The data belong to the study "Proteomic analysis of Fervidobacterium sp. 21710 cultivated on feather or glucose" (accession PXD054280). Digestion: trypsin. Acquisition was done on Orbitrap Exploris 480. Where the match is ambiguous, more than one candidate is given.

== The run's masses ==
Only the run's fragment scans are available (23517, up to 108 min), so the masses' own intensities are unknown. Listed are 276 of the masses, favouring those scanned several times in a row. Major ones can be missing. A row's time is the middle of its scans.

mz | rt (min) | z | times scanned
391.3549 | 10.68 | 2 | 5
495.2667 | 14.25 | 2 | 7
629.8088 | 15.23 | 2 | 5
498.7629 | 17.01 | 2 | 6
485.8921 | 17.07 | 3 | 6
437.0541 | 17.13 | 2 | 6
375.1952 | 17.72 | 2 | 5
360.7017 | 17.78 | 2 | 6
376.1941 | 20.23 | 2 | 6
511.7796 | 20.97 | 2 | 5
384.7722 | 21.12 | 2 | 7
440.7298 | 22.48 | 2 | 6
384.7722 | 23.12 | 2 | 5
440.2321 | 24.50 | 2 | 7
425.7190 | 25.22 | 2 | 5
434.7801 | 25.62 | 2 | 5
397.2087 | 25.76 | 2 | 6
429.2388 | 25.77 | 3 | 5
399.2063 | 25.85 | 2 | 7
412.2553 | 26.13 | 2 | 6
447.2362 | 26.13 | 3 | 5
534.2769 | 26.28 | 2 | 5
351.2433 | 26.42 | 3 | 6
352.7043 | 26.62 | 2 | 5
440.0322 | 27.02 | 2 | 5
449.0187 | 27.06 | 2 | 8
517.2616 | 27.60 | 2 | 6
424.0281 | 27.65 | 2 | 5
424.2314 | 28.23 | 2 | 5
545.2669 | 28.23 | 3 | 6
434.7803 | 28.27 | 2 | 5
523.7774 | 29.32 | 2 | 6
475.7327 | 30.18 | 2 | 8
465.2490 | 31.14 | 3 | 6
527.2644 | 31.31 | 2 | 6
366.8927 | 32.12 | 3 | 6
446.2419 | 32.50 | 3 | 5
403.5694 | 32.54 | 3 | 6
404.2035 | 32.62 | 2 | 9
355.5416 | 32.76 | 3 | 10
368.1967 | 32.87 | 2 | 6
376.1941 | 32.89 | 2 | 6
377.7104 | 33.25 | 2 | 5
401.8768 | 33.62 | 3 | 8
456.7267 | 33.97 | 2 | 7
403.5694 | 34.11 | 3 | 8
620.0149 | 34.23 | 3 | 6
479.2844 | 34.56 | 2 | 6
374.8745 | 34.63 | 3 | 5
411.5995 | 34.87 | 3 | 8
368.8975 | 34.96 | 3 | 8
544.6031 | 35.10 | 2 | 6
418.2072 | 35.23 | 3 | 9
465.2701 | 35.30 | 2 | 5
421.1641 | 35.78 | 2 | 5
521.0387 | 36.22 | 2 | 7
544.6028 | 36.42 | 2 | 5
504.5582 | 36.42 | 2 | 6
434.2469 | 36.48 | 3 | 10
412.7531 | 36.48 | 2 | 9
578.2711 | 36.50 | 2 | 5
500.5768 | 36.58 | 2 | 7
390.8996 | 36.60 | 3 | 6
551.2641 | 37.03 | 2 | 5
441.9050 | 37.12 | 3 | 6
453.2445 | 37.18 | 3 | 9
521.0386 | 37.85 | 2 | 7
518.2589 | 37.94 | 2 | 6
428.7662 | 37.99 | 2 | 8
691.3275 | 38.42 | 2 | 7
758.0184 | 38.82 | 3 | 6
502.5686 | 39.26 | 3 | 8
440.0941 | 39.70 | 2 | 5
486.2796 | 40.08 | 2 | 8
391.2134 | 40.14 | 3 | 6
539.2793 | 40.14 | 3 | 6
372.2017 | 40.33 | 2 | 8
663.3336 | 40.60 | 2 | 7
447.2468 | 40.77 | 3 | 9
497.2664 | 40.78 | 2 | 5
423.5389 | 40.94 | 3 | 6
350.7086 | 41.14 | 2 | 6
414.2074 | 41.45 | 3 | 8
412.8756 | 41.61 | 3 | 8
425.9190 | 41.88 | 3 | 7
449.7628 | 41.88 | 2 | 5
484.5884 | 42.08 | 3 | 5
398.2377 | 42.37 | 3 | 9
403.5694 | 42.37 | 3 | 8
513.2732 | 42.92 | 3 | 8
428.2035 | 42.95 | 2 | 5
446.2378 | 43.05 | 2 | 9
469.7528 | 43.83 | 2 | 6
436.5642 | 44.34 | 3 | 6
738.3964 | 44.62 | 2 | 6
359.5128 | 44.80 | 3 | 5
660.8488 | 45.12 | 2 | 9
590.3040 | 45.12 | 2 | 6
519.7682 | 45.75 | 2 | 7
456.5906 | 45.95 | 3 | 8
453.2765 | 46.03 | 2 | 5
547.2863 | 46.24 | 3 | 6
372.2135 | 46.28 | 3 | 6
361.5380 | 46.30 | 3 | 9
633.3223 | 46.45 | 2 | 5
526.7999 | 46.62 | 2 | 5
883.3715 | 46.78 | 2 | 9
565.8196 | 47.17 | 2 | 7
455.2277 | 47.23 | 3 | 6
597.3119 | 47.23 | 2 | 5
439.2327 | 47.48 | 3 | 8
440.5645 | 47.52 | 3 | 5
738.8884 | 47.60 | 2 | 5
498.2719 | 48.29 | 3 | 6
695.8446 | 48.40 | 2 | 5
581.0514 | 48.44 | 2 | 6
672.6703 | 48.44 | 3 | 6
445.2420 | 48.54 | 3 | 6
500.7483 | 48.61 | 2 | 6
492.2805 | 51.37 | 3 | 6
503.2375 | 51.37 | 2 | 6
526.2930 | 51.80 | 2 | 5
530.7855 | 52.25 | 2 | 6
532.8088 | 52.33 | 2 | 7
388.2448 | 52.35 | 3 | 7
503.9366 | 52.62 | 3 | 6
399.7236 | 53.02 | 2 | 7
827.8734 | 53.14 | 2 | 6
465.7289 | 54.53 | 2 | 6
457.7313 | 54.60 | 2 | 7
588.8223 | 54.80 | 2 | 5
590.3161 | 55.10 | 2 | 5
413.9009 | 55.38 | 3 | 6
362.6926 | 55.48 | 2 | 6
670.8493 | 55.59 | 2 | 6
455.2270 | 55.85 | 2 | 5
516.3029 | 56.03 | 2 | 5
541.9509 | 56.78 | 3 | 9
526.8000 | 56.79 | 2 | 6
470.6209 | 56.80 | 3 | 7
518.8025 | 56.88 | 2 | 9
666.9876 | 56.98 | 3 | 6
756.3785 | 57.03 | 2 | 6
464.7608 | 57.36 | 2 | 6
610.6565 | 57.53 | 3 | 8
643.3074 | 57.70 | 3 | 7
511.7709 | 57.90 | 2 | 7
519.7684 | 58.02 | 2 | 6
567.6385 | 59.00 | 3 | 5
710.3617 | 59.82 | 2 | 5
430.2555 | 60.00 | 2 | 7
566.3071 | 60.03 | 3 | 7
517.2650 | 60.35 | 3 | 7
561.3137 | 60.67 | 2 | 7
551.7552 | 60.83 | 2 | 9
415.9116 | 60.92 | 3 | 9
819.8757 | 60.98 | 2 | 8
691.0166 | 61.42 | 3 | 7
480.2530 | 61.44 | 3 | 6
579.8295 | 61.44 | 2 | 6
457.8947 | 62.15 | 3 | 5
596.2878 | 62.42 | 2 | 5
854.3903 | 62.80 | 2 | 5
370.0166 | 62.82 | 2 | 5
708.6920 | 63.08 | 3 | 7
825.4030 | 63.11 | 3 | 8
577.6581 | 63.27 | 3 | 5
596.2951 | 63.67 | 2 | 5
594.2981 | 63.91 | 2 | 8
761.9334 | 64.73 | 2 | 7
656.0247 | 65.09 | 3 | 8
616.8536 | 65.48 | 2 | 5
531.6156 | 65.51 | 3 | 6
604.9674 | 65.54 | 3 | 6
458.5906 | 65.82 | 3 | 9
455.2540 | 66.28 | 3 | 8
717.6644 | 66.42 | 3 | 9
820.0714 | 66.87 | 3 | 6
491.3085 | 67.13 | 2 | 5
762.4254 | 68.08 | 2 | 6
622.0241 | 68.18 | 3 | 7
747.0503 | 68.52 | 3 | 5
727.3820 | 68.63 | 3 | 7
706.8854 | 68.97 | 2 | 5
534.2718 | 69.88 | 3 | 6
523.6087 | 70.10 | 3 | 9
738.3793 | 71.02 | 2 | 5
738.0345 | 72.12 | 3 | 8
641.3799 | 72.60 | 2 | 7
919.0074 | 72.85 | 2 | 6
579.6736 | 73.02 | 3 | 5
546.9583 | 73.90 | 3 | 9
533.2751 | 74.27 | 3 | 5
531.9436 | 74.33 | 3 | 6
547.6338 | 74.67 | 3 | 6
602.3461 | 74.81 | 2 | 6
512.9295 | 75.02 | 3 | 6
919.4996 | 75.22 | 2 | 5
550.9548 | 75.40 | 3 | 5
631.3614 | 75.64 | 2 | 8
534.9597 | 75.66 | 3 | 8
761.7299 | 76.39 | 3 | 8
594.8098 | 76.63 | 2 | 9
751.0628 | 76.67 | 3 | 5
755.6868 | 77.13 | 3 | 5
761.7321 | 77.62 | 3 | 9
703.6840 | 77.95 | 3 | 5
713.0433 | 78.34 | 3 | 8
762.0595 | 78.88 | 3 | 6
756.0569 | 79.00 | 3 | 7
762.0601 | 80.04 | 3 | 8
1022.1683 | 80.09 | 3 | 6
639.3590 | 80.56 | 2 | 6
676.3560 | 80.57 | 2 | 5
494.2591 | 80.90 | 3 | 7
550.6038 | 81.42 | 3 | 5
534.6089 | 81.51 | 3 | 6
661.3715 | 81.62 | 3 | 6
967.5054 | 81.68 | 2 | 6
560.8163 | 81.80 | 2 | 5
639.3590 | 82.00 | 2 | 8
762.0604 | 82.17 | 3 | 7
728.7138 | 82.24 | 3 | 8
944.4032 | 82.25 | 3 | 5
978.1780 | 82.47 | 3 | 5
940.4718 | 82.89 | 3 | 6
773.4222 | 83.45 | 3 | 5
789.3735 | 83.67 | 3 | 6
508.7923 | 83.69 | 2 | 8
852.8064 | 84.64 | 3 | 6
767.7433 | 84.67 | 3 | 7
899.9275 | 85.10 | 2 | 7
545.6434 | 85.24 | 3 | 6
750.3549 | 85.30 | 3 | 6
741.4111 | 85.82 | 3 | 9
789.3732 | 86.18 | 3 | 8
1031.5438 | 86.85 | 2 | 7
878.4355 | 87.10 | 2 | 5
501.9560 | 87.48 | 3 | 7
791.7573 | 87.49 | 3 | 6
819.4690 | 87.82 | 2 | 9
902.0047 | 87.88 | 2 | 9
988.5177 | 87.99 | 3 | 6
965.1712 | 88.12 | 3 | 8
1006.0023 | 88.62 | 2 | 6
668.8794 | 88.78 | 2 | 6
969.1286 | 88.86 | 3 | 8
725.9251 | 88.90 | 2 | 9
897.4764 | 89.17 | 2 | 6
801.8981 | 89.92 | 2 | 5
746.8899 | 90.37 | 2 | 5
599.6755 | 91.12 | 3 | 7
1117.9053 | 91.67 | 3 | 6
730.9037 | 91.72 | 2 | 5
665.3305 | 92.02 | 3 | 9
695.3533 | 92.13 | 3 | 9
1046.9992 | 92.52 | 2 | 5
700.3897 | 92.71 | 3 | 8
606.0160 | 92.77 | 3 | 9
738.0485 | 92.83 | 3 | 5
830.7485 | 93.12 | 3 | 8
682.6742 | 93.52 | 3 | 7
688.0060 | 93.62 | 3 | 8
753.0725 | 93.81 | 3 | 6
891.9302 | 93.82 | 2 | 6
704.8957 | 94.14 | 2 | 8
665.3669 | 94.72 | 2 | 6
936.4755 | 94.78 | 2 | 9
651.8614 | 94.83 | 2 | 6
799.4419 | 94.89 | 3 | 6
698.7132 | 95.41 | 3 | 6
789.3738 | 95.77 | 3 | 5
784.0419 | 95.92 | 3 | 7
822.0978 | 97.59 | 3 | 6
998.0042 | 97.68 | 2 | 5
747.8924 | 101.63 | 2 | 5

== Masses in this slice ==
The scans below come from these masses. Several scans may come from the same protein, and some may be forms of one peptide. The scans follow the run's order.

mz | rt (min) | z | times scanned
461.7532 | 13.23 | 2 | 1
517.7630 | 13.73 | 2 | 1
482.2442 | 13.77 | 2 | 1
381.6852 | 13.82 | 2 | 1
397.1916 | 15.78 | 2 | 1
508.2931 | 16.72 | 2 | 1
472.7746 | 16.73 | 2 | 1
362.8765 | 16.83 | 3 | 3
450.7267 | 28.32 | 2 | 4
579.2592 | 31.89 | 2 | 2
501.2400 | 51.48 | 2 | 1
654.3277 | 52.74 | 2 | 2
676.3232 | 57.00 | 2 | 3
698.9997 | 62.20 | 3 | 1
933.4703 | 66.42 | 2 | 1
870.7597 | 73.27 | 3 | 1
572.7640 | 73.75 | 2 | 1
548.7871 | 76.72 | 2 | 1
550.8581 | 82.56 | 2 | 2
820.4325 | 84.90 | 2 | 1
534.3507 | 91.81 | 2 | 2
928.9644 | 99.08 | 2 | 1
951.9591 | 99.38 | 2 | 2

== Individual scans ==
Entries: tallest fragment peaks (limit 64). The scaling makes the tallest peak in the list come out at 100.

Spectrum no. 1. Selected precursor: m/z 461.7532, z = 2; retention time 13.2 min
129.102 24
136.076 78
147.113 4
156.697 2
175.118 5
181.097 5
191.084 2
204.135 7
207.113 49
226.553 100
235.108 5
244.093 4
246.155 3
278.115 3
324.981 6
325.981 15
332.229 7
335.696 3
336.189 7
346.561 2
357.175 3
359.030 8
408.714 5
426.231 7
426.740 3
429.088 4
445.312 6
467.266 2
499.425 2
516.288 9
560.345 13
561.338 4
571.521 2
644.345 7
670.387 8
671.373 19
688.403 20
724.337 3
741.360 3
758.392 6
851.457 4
Best candidate: AYQDLKGK
P(correct): 0.99
Close rivals: n/a
Protein: BMP family ABC transporter substrate-binding protein (ENT72_01185, A0A7C4W4P4, Fervidobacterium pennivorans)
Fragment assignments:
y1-H2O	129.102
Imm-Y	136.076
y1	147.113
y2	204.135
a2	207.113
b2	235.108
int(QD)	244.093
y3	332.229
y6-H2O^2+	335.696
y6-NH3^2+	336.189
int(QDL)	357.175
y7^2+	426.231
y4	445.312
y5	560.345
y6-H2O	670.387
y6-NH3	671.373
y6	688.403
b7-H2O	758.392
y7	851.457

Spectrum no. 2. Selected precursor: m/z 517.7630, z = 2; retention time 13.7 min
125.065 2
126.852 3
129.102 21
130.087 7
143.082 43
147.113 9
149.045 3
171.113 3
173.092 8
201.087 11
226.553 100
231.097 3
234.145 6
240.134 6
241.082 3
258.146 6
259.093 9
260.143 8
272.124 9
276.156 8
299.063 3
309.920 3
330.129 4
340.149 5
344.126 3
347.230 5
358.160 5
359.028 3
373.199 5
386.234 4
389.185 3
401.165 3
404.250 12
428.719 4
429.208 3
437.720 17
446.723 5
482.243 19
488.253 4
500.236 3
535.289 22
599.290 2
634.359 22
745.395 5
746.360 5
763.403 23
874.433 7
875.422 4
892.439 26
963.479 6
Best candidate: AAEEVMKEK
P(correct): 0.99
Close rivals: n/a
Protein: BMP family ABC transporter substrate-binding protein (ENT72_01185, A0A7C4W4P4, Fervidobacterium pennivorans)
Fragment assignments:
y1-H2O	129.102
y1-NH3	130.087
b2	143.082
y1	147.113
int(AE-CO)	173.092
int(AE)	201.087
int(EE-CO)	231.097
int(EE-H2O)	241.082
y2-H2O	258.146
int(EE)	259.093
int(MK)	260.143
b3	272.124
y2	276.156
int(AEE)	330.129
int(EEV-H2O)	340.149
int(EEV)	358.160
y6-H2O^2+	373.199
y3-H2O	386.234
int(MKE)	389.185
b4	401.165
y3	404.250
y7-H2O^2+	437.720
y7^2+	446.723
y8^2+	482.243
int(EVMK)	488.253
b5	500.236
y4	535.289
y5	634.359
y6-H2O	745.395
y6	763.403
y7-H2O	874.433
y7-NH3	875.422
y7	892.439
y8	963.479

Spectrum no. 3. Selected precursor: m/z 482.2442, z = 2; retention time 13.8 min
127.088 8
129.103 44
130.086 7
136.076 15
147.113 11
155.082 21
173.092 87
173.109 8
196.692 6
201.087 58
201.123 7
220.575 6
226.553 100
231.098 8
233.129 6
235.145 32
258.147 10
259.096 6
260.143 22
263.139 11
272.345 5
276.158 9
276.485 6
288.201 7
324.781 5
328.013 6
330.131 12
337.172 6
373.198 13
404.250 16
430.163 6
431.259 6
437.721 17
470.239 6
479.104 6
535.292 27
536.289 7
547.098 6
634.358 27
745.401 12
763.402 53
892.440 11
Against scan 2, the neutral mass is about 71.04 Da lighter. Shared peaks include that scan's y1, y2, y3, y4, y5, y6 and y7. Shifted by that mass: that scan's b3 to 201.087 (b2 here), b4 to 330.131 (b3 here).
Best candidate: AEEVMKEK
P(correct): 0.99
Close rivals: n/a
Protein: BMP family ABC transporter substrate-binding protein (ENT72_01185, A0A7C4W4P4, Fervidobacterium pennivorans)
Fragment assignments:
y1-H2O	129.103
y1-NH3	130.086
y1	147.113
a2	173.092
b2	201.087
y2-H2O	258.147
int(MK)	260.143
y2	276.158
b3	330.131
y6-H2O^2+	373.198
y3	404.250
y7-H2O^2+	437.721
y4	535.292
y5	634.358
y6	763.402
y7	892.440

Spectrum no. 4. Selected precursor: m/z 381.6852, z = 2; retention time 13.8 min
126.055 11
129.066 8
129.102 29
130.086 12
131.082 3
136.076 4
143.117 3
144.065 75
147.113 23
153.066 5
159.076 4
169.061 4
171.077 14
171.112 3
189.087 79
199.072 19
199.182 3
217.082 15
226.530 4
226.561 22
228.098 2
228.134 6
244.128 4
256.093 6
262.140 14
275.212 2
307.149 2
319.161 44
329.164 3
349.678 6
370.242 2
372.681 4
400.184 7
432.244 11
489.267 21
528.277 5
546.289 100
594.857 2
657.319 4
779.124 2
Best candidate: DTGGLGDK
P(correct): 0.99
Close rivals: n/a
Protein: BMP family ABC transporter substrate-binding protein (ENT72_01185, A0A7C4W4P4, Fervidobacterium pennivorans)
Fragment assignments:
y1-H2O	129.102
y1-NH3	130.086
int(TG-CO)	131.082
int(GL-CO)	143.117
y1	147.113
int(TG)	159.076
int(GL)	171.112
a2	189.087
b2-H2O	199.072
b2	217.082
int(GGL)	228.134
y2-H2O	244.128
b3-H2O	256.093
y2	262.140
y3	319.161
parent-H2O^2+	372.681
y4	432.244
y5	489.267
y6-H2O	528.277
y6	546.289

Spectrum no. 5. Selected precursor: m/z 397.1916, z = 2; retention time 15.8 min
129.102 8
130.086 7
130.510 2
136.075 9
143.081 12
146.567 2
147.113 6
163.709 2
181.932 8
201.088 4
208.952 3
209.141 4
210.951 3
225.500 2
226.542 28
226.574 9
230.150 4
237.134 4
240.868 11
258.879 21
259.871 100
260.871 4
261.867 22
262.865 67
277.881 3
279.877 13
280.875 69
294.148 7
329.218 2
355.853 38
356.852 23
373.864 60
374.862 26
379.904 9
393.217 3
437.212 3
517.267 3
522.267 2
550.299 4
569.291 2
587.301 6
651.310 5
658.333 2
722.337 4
Relative to scan 2, the neutral mass is about 241.14 Da lighter. Shared peaks include that scan's b2 and y1. Moved by the same mass: scan 2's y4 to 294.148 (y2 here), y5 to 393.217 (y3 here), y8 to 722.337 (y6 here).
Best candidate: AAEEVM[+15.9949]K
P(correct): 0.90
Close rivals: n/a
Protein: BMP family ABC transporter substrate-binding protein (ENT72_01185, A0A7C4W4P4, Fervidobacterium pennivorans)
Fragment assignments:
y1-H2O	129.102
y1-NH3	130.086
b2	143.081
y1	147.113
y2-CH4SO	230.150
y2	294.148
y3-CH4SO	329.218
y3	393.217
y5-CH4SO	587.301
y6	722.337

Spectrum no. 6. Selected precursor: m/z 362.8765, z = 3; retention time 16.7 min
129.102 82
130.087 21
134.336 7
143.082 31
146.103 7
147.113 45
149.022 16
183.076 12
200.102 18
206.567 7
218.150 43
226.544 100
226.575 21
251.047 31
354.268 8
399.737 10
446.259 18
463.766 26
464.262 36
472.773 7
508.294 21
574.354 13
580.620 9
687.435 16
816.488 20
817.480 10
Best candidate: AAQELKVEAK
P(correct): 0.99
Close rivals: n/a
Protein: BMP family ABC transporter substrate-binding protein (ENT72_01185, A0A7C4W4P4, Fervidobacterium pennivorans)
Fragment assignments:
y1-H2O	129.102
y1-NH3	130.087
b2	143.082
y1	147.113
int(AQ)	200.102
y2	218.150
y7-H2O^2+	399.737
y4	446.259
y8-H2O^2+	463.766
y8-NH3^2+	464.262
y8^2+	472.773
y9^2+	508.294
y5	574.354
y6	687.435
y7	816.488

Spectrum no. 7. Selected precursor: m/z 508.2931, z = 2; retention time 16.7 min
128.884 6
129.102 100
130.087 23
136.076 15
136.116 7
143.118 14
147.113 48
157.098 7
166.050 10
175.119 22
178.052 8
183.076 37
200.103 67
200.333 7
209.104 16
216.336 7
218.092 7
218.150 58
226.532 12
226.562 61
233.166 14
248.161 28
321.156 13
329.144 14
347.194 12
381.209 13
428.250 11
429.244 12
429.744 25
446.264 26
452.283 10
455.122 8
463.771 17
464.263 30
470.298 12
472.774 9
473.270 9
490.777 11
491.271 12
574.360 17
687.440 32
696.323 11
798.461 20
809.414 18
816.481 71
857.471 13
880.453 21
Compared with scan 6, the neutral mass is about 71.04 Da lighter. Recurring here: scan 6's y1, y2, y4, y5, y6, y7 and y8^2+.
Best candidate: AQELKVEAK
P(correct): 0.99
Close rivals: n/a
Protein: BMP family ABC transporter substrate-binding protein (ENT72_01185, A0A7C4W4P4, Fervidobacterium pennivorans)
Fragment assignments:
y1-H2O	129.102
y1-NH3	130.087
y1	147.113
b2-NH3	183.076
b2	200.103
y2	218.150
b3	329.144
y3	347.194
y4-H2O	428.250
y4	446.264
y8-H2O^2+	463.771
y8-NH3^2+	464.263
int(ELKV)	470.298
y8^2+	472.774
y5	574.360
y6	687.440
y7	816.481

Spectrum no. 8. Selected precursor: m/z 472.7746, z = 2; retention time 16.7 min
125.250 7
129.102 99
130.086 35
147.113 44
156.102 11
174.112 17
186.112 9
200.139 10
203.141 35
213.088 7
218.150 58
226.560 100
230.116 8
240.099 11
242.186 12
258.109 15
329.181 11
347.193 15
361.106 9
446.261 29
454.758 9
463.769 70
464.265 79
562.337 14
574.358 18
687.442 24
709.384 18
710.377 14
Against scan 7, this peptide measures about 71.04 Da lighter. Shared peaks include scan 7's y1, y2, y3, y4, y5 and y6. Moved by the same mass: scan 7's b3 to 258.109 (b2 here).
Best candidate: QELKVEAK
P(correct): 0.99
Close rivals: n/a
Protein: BMP family ABC transporter substrate-binding protein (ENT72_01185, A0A7C4W4P4, Fervidobacterium pennivorans)
Fragment assignments:
y1-H2O	129.102
y1-NH3	130.086
y1	147.113
y2-H2O	200.139
y2	218.150
a2	230.116
b2-H2O	240.099
int(LK)	242.186
b2	258.109
y3-H2O	329.181
y3	347.193
y4	446.261
parent-H2O^2+	463.769
parent-NH3^2+	464.265
y5	574.358
y6	687.442
b6-H2O	709.384
b6-NH3	710.377

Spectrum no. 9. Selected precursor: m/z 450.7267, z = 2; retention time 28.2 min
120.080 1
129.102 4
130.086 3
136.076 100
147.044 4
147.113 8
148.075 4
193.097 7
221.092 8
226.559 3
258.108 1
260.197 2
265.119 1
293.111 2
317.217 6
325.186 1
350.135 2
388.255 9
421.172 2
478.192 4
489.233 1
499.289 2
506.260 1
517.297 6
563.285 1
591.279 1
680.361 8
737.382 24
Best candidate: YGYEAGIK
P(correct): 0.99
Close rivals: n/a
Protein: BMP family ABC transporter substrate-binding protein (ENT72_01185, A0A7C4W4P4, Fervidobacterium pennivorans)
Fragment assignments:
y1-H2O	129.102
y1-NH3	130.086
Imm-Y	136.076
y1	147.113
a2	193.097
b2	221.092
int(EAG)	258.108
y2	260.197
int(YE-CO)	265.119
int(YE)	293.111
y3	317.217
int(GYE)	350.135
y4	388.255
int(GYEA)	421.172
y5-H2O	499.289
y5	517.297
y6	680.361
y7	737.382

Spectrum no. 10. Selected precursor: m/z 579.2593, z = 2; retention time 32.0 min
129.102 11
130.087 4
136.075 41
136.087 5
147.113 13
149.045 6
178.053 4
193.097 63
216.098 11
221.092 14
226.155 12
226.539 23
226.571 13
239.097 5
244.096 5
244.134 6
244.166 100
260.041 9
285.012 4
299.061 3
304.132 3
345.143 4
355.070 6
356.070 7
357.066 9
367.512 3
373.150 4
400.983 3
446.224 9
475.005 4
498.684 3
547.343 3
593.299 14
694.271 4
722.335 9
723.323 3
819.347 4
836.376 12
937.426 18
Best candidate: GYTNEFSDPK
P(correct): 0.99
Close rivals: n/a
Protein: BMP family ABC transporter substrate-binding protein (ENT72_01185, A0A7C4W4P4, Fervidobacterium pennivorans)
Fragment assignments:
y1-H2O	129.102
y1-NH3	130.087
Imm-Y	136.075
y1	147.113
a2	193.097
int(TN)	216.098
b2	221.092
y2-H2O	226.155
y2	244.166
b3-H2O	304.132
int(TNE)	345.143
y4	446.224
y6	722.335
y7-NH3	819.347
y7	836.376
y8	937.426

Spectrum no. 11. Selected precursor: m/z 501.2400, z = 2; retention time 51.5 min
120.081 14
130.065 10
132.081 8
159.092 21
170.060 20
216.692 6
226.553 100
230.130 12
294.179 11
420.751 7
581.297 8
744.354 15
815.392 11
Best candidate: WAYTGEFK
P(correct): 0.99
Close rivals: n/a
Protein: a variant or close relative of BMP family ABC transporter substrate-binding protein (ENT72_01185, A0A7C4W4P4, Fervidobacterium pennivorans)
Fragment assignments:
Imm-F	120.081
Imm-W	159.092
a2	230.130
y2	294.179
y5	581.297
y6	744.354
y7	815.392

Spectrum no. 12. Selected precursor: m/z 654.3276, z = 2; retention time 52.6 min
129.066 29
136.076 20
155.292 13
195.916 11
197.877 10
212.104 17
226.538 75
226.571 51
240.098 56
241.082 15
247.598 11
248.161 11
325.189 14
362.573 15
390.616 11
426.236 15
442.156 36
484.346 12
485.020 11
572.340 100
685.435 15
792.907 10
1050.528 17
Best candidate: EQSDYIPNLTK
P(correct): 0.90
Close rivals: n/a
Protein: BMP family ABC transporter substrate-binding protein (ENT72_01185, A0A7C4W4P4, Fervidobacterium pennivorans)
Fragment assignments:
Imm-Y	136.076
int(PN)	212.104
b2-H2O	240.098
b2-NH3	241.082
y2	248.161
int(IPN)	325.189
int(PNLT)	426.236
b4-H2O	442.156
y5	572.340
y6	685.435
y9	1050.528

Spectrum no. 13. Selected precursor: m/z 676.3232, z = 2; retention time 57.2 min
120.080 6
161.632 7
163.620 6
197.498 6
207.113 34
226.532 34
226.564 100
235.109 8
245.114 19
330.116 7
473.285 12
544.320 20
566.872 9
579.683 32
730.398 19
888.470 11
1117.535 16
Best candidate: SFNDGTWAGIQR
P(correct): 0.90
Close rivals: n/a
Protein: BMP family ABC transporter substrate-binding protein (ENT72_01185, A0A7C4W4P4, Fervidobacterium pennivorans)
Fragment assignments:
Imm-F	120.080
a2	207.113
b2	235.109
y4	473.285
y5	544.320
y6	730.398
y8	888.470
y10	1117.535

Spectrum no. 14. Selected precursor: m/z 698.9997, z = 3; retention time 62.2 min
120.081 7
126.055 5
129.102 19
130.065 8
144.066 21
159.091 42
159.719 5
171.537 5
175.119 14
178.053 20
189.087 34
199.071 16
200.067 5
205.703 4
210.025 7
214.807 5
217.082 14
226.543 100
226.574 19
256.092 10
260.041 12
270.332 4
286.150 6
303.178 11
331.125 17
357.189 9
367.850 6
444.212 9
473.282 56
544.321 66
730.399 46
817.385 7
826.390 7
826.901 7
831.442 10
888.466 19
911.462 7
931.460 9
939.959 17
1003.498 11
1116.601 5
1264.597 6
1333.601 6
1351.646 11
Compared with scan 13, the neutral mass is about 743.35 Da heavier. Shared peaks include scan 13's y4, y5, y6 and y8.
Best candidate: DTGGLGDKSFNDGTWAGIQR
P(correct): 0.99
Close rivals: n/a
Protein: BMP family ABC transporter substrate-binding protein (ENT72_01185, A0A7C4W4P4, Fervidobacterium pennivorans)
Fragment assignments:
Imm-F	120.081
Imm-W	159.091
y1	175.119
a2	189.087
b2-H2O	199.071
b2	217.082
b3-H2O	256.092
y2-NH3	286.150
y2	303.178
b4	331.125
y6-NH3^2+	357.189
b5	444.212
y4	473.282
y5	544.321
y6	730.399
y15-H2O^2+	817.385
y15^2+	826.390
y7	831.442
y8	888.466
y18^2+	939.959
y9	1003.498
y11	1264.597
y12	1351.646

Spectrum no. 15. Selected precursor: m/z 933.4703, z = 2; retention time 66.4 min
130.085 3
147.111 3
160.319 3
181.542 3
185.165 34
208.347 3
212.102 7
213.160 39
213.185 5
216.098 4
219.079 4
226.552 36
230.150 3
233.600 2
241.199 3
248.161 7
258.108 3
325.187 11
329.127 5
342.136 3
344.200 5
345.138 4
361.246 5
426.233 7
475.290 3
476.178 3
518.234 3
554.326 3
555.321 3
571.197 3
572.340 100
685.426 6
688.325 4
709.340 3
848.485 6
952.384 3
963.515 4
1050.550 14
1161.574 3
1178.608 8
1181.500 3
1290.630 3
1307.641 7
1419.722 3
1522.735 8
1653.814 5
Against scan 12, this peptide measures about 558.29 Da heavier. The peaks in common include that scan's y2, y5, y6 and y9.
Best candidate: VIMSQEQSDYIPNLTK
P(correct): 0.99
Close rivals: n/a
Protein: BMP family ABC transporter substrate-binding protein (ENT72_01185, A0A7C4W4P4, Fervidobacterium pennivorans)
Fragment assignments:
y1-NH3	130.085
y1	147.111
a2	185.165
int(PN)	212.102
b2	213.160
int(SQ)	216.098
int(MS)	219.079
y2-H2O	230.150
y2	248.161
int(QE)	258.108
int(IPN)	325.187
b3	344.200
int(SQE)	345.138
y3	361.246
int(PNLT)	426.233
y4	475.290
int(MSQE)	476.178
y5-H2O	554.326
y5-NH3	555.321
y5	572.340
y6	685.426
b6	688.325
y12-H2O^2+	709.340
y7	848.485
y8	963.515
y9	1050.550
y10-NH3	1161.574
y10	1178.608
b10	1181.500
y11-NH3	1290.630
y11	1307.641
y13	1522.735

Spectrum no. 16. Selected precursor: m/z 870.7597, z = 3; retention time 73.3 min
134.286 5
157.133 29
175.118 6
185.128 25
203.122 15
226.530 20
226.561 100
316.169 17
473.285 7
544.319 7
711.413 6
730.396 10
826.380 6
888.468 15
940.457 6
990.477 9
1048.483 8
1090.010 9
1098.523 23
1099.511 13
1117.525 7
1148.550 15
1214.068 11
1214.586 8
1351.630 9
Relative to scan 14, this peptide measures about 515.28 Da heavier. The peaks in common include that scan's y1, y4, y5, y6, y8, y12 and y15^2+.
Best candidate: AIMVTDTGGLGDKSFNDGTWAGIQR
P(correct): 0.99
Close rivals: n/a
Protein: BMP family ABC transporter substrate-binding protein (ENT72_01185, A0A7C4W4P4, Fervidobacterium pennivorans)
Fragment assignments:
a2	157.133
y1	175.118
b2	185.128
b3	316.169
y4	473.285
y5	544.319
y6	730.396
y15^2+	826.380
y8	888.468
y19^2+	990.477
y21-NH3^2+	1090.010
y21^2+	1098.523
y10-H2O	1099.511
y10	1117.525
y12	1351.630

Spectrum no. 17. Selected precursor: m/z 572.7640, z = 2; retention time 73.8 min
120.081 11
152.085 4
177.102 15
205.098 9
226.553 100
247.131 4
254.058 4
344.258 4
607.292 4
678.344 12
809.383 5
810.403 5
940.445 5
Best candidate: GFMMTDALMK
P(correct): 0.90
Close rivals: n/a
Protein: BMP family ABC transporter substrate-binding protein (ENT72_01185, A0A7C4W4P4, Fervidobacterium pennivorans)
Fragment assignments:
Imm-F	120.081
a2	177.102
b2	205.098
y6	678.344
y7	809.383
y8	940.445

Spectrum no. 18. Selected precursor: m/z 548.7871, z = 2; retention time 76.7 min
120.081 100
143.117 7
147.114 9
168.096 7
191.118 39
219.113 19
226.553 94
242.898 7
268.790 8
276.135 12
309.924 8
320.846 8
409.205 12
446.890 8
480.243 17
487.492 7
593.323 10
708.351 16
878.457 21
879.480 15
Best candidate: FAGIDIAFDK
P(correct): 0.99
Close rivals: n/a
Protein: BMP family ABC transporter substrate-binding protein (ENT72_01185, A0A7C4W4P4, Fervidobacterium pennivorans)
Fragment assignments:
Imm-F	120.081
y1	147.114
a2	191.118
b2	219.113
b3	276.135
y3	409.205
y4	480.243
y5	593.323
y6	708.351
y8	878.457

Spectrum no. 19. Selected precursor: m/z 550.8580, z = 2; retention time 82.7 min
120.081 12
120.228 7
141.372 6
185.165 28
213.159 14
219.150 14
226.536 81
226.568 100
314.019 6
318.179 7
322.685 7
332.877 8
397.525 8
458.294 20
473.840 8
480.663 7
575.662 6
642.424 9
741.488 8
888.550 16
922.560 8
Best candidate: VIFVALPLTK
P(correct): 0.90
Close rivals: n/a
Protein: Hydroxyacid dehydrogenase (ENT78_10025, A0A7V4NFQ5, Fervidobacterium pennivorans)
Fragment assignments:
Imm-F	120.081
a2	185.165
b2	213.159
int(FVA)	318.179
y4	458.294
y6	642.424
y7	741.488
y8	888.550

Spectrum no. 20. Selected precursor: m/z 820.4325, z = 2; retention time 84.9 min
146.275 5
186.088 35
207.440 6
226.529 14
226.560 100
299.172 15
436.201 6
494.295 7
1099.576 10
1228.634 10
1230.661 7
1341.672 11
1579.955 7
Best candidate: GQIIEEEALYYALK
P(correct): 0.90
Close rivals: n/a
Protein: Hydroxyacid dehydrogenase (ENT78_10025, A0A7V4NFQ5, Fervidobacterium pennivorans)
Fragment assignments:
b2	186.088
b3	299.172
y4	494.295
y9	1099.576
y10	1228.634
y11	1341.672

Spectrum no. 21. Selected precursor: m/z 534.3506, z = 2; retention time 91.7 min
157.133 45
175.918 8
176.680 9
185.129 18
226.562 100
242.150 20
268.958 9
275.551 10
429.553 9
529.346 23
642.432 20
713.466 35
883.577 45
Best candidate: ALGLALALLGR
P(correct): 0.99
Close rivals: n/a
Protein: Hydroxyacid dehydrogenase (ENT78_10025, A0A7V4NFQ5, Fervidobacterium pennivorans)
Fragment assignments:
a2	157.133
b2	185.129
b3	242.150
y5	529.346
y6	642.432
y7	713.466
y9	883.577

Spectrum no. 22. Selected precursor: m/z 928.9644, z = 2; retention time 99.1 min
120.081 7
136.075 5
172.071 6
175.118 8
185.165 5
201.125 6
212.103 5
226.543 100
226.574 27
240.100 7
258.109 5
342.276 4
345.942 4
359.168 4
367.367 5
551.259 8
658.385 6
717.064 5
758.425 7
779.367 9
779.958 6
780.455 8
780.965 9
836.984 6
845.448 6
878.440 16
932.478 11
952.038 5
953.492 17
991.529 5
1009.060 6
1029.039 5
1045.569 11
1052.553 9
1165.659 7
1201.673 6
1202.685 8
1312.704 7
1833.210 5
Best candidate: EQESAFLVGYIAAAMTR
P(correct): 0.90
Close rivals: n/a
Protein: BMP family ABC transporter substrate-binding protein (ENT72_01185, A0A7C4W4P4, Fervidobacterium pennivorans)
Fragment assignments:
Imm-F	120.081
Imm-Y	136.075
y1	175.118
b2-H2O	240.100
b2	258.109
y9	953.492
y10	1052.553
y12	1312.704

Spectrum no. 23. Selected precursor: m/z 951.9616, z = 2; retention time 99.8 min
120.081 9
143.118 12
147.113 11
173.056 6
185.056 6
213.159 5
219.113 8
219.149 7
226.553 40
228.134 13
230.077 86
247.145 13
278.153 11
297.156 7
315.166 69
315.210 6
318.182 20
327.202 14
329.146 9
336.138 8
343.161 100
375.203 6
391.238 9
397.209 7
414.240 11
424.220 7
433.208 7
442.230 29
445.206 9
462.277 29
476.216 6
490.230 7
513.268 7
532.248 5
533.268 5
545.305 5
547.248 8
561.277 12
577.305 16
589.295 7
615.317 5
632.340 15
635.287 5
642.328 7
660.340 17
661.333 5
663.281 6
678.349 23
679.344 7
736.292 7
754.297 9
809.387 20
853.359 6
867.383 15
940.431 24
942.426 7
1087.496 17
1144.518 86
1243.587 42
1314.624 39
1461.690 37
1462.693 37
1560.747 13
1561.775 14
Against scan 17, this peptide measures about 758.40 Da heavier. Recurring here: scan 17's y6, y7 and y8.
Best candidate: DGGIVFAVGFMMTDALMK
P(correct): 0.99
Close rivals: n/a
Protein: BMP family ABC transporter substrate-binding protein (ENT72_01185, A0A7C4W4P4, Fervidobacterium pennivorans)
Fragment assignments:
Imm-F	120.081
y1	147.113
b2	173.056
int(IV)	213.159
int(FA)	219.113
int(VF-CO)	219.149
int(GGI)	228.134
b3	230.077
int(VF)	247.145
y2	278.153
a4	315.166
int(VFA)	318.182
int(GGIV)	327.202
int(GFM)	336.138
b4	343.161
int(FAVG)	375.203
y3	391.238
b5-H2O	424.220
b5	442.230
y4	462.277
y5	577.305
b6	589.295
a7	632.340
b7-H2O	642.328
b7	660.340
y6	678.349
y7	809.387
y8	940.431
y9	1087.496
y10	1144.518
y11	1243.587
y12	1314.624
y13	1461.690
y13 isotope	1462.693
y14	1560.747

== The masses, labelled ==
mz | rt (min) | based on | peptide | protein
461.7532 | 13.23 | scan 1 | AYQDLKGK | BMP family ABC transporter substrate-binding protein (A0A7C4W4P4)
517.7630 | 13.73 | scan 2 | AAEEVMKEK | BMP family ABC transporter substrate-binding protein (A0A7C4W4P4)
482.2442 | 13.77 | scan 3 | AEEVMKEK | BMP family ABC transporter substrate-binding protein (A0A7C4W4P4)
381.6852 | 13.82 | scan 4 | DTGGLGDK | BMP family ABC transporter substrate-binding protein (A0A7C4W4P4)
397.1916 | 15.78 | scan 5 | AAEEVM[+15.9949]K | BMP family ABC transporter substrate-binding protein (A0A7C4W4P4)
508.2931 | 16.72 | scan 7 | AQELKVEAK | BMP family ABC transporter substrate-binding protein (A0A7C4W4P4)
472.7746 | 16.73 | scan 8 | QELKVEAK | BMP family ABC transporter substrate-binding protein (A0A7C4W4P4)
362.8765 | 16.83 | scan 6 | AAQELKVEAK | BMP family ABC transporter substrate-binding protein (A0A7C4W4P4)
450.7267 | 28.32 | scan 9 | YGYEAGIK | BMP family ABC transporter substrate-binding protein (A0A7C4W4P4)
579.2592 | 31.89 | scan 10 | GYTNEFSDPK | BMP family ABC transporter substrate-binding protein (A0A7C4W4P4)
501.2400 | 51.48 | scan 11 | WAYTGEFK | a variant or close relative of BMP family ABC transporter substrate-binding protein (A0A7C4W4P4)
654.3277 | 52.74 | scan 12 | EQSDYIPNLTK | BMP family ABC transporter substrate-binding protein (A0A7C4W4P4)
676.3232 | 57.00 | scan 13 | SFNDGTWAGIQR | BMP family ABC transporter substrate-binding protein (A0A7C4W4P4)
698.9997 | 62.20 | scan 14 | DTGGLGDKSFNDGTWAGIQR | BMP family ABC transporter substrate-binding protein (A0A7C4W4P4)
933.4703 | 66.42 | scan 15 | VIMSQEQSDYIPNLTK | BMP family ABC transporter substrate-binding protein (A0A7C4W4P4)
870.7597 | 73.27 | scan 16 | AIMVTDTGGLGDKSFNDGTWAGIQR | BMP family ABC transporter substrate-binding protein (A0A7C4W4P4)
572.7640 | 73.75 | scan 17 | GFMMTDALMK | BMP family ABC transporter substrate-binding protein (A0A7C4W4P4)
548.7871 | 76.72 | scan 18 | FAGIDIAFDK | BMP family ABC transporter substrate-binding protein (A0A7C4W4P4)
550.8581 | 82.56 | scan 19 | VIFVALPLTK | Hydroxyacid dehydrogenase (A0A7V4NFQ5)
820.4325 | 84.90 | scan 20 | GQIIEEEALYYALK | Hydroxyacid dehydrogenase (A0A7V4NFQ5)
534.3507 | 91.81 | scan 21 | ALGLALALLGR | Hydroxyacid dehydrogenase (A0A7V4NFQ5)
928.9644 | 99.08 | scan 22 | EQESAFLVGYIAAAMTR | BMP family ABC transporter substrate-binding protein (A0A7C4W4P4)
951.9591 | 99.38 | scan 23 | DGGIVFAVGFMMTDALMK | BMP family ABC transporter substrate-binding protein (A0A7C4W4P4)

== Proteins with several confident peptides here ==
- Scans 1, 2, 3, 4, 5, 6, 7, 8, 9, 10, 11, 12, 13, 14, 15, 16, 17, 18, 22 and 23: 20 peptides of BMP family ABC transporter substrate-binding protein (ENT72_01185, A0A7C4W4P4, Fervidobacterium pennivorans) or of its close relatives.
- Scans 19, 20 and 21: 3 peptides of Hydroxyacid dehydrogenase (ENT78_10025, A0A7V4NFQ5, Fervidobacterium pennivorans). These scans cover residues 103-113, 199-208 and 233-246 of its 326 residues.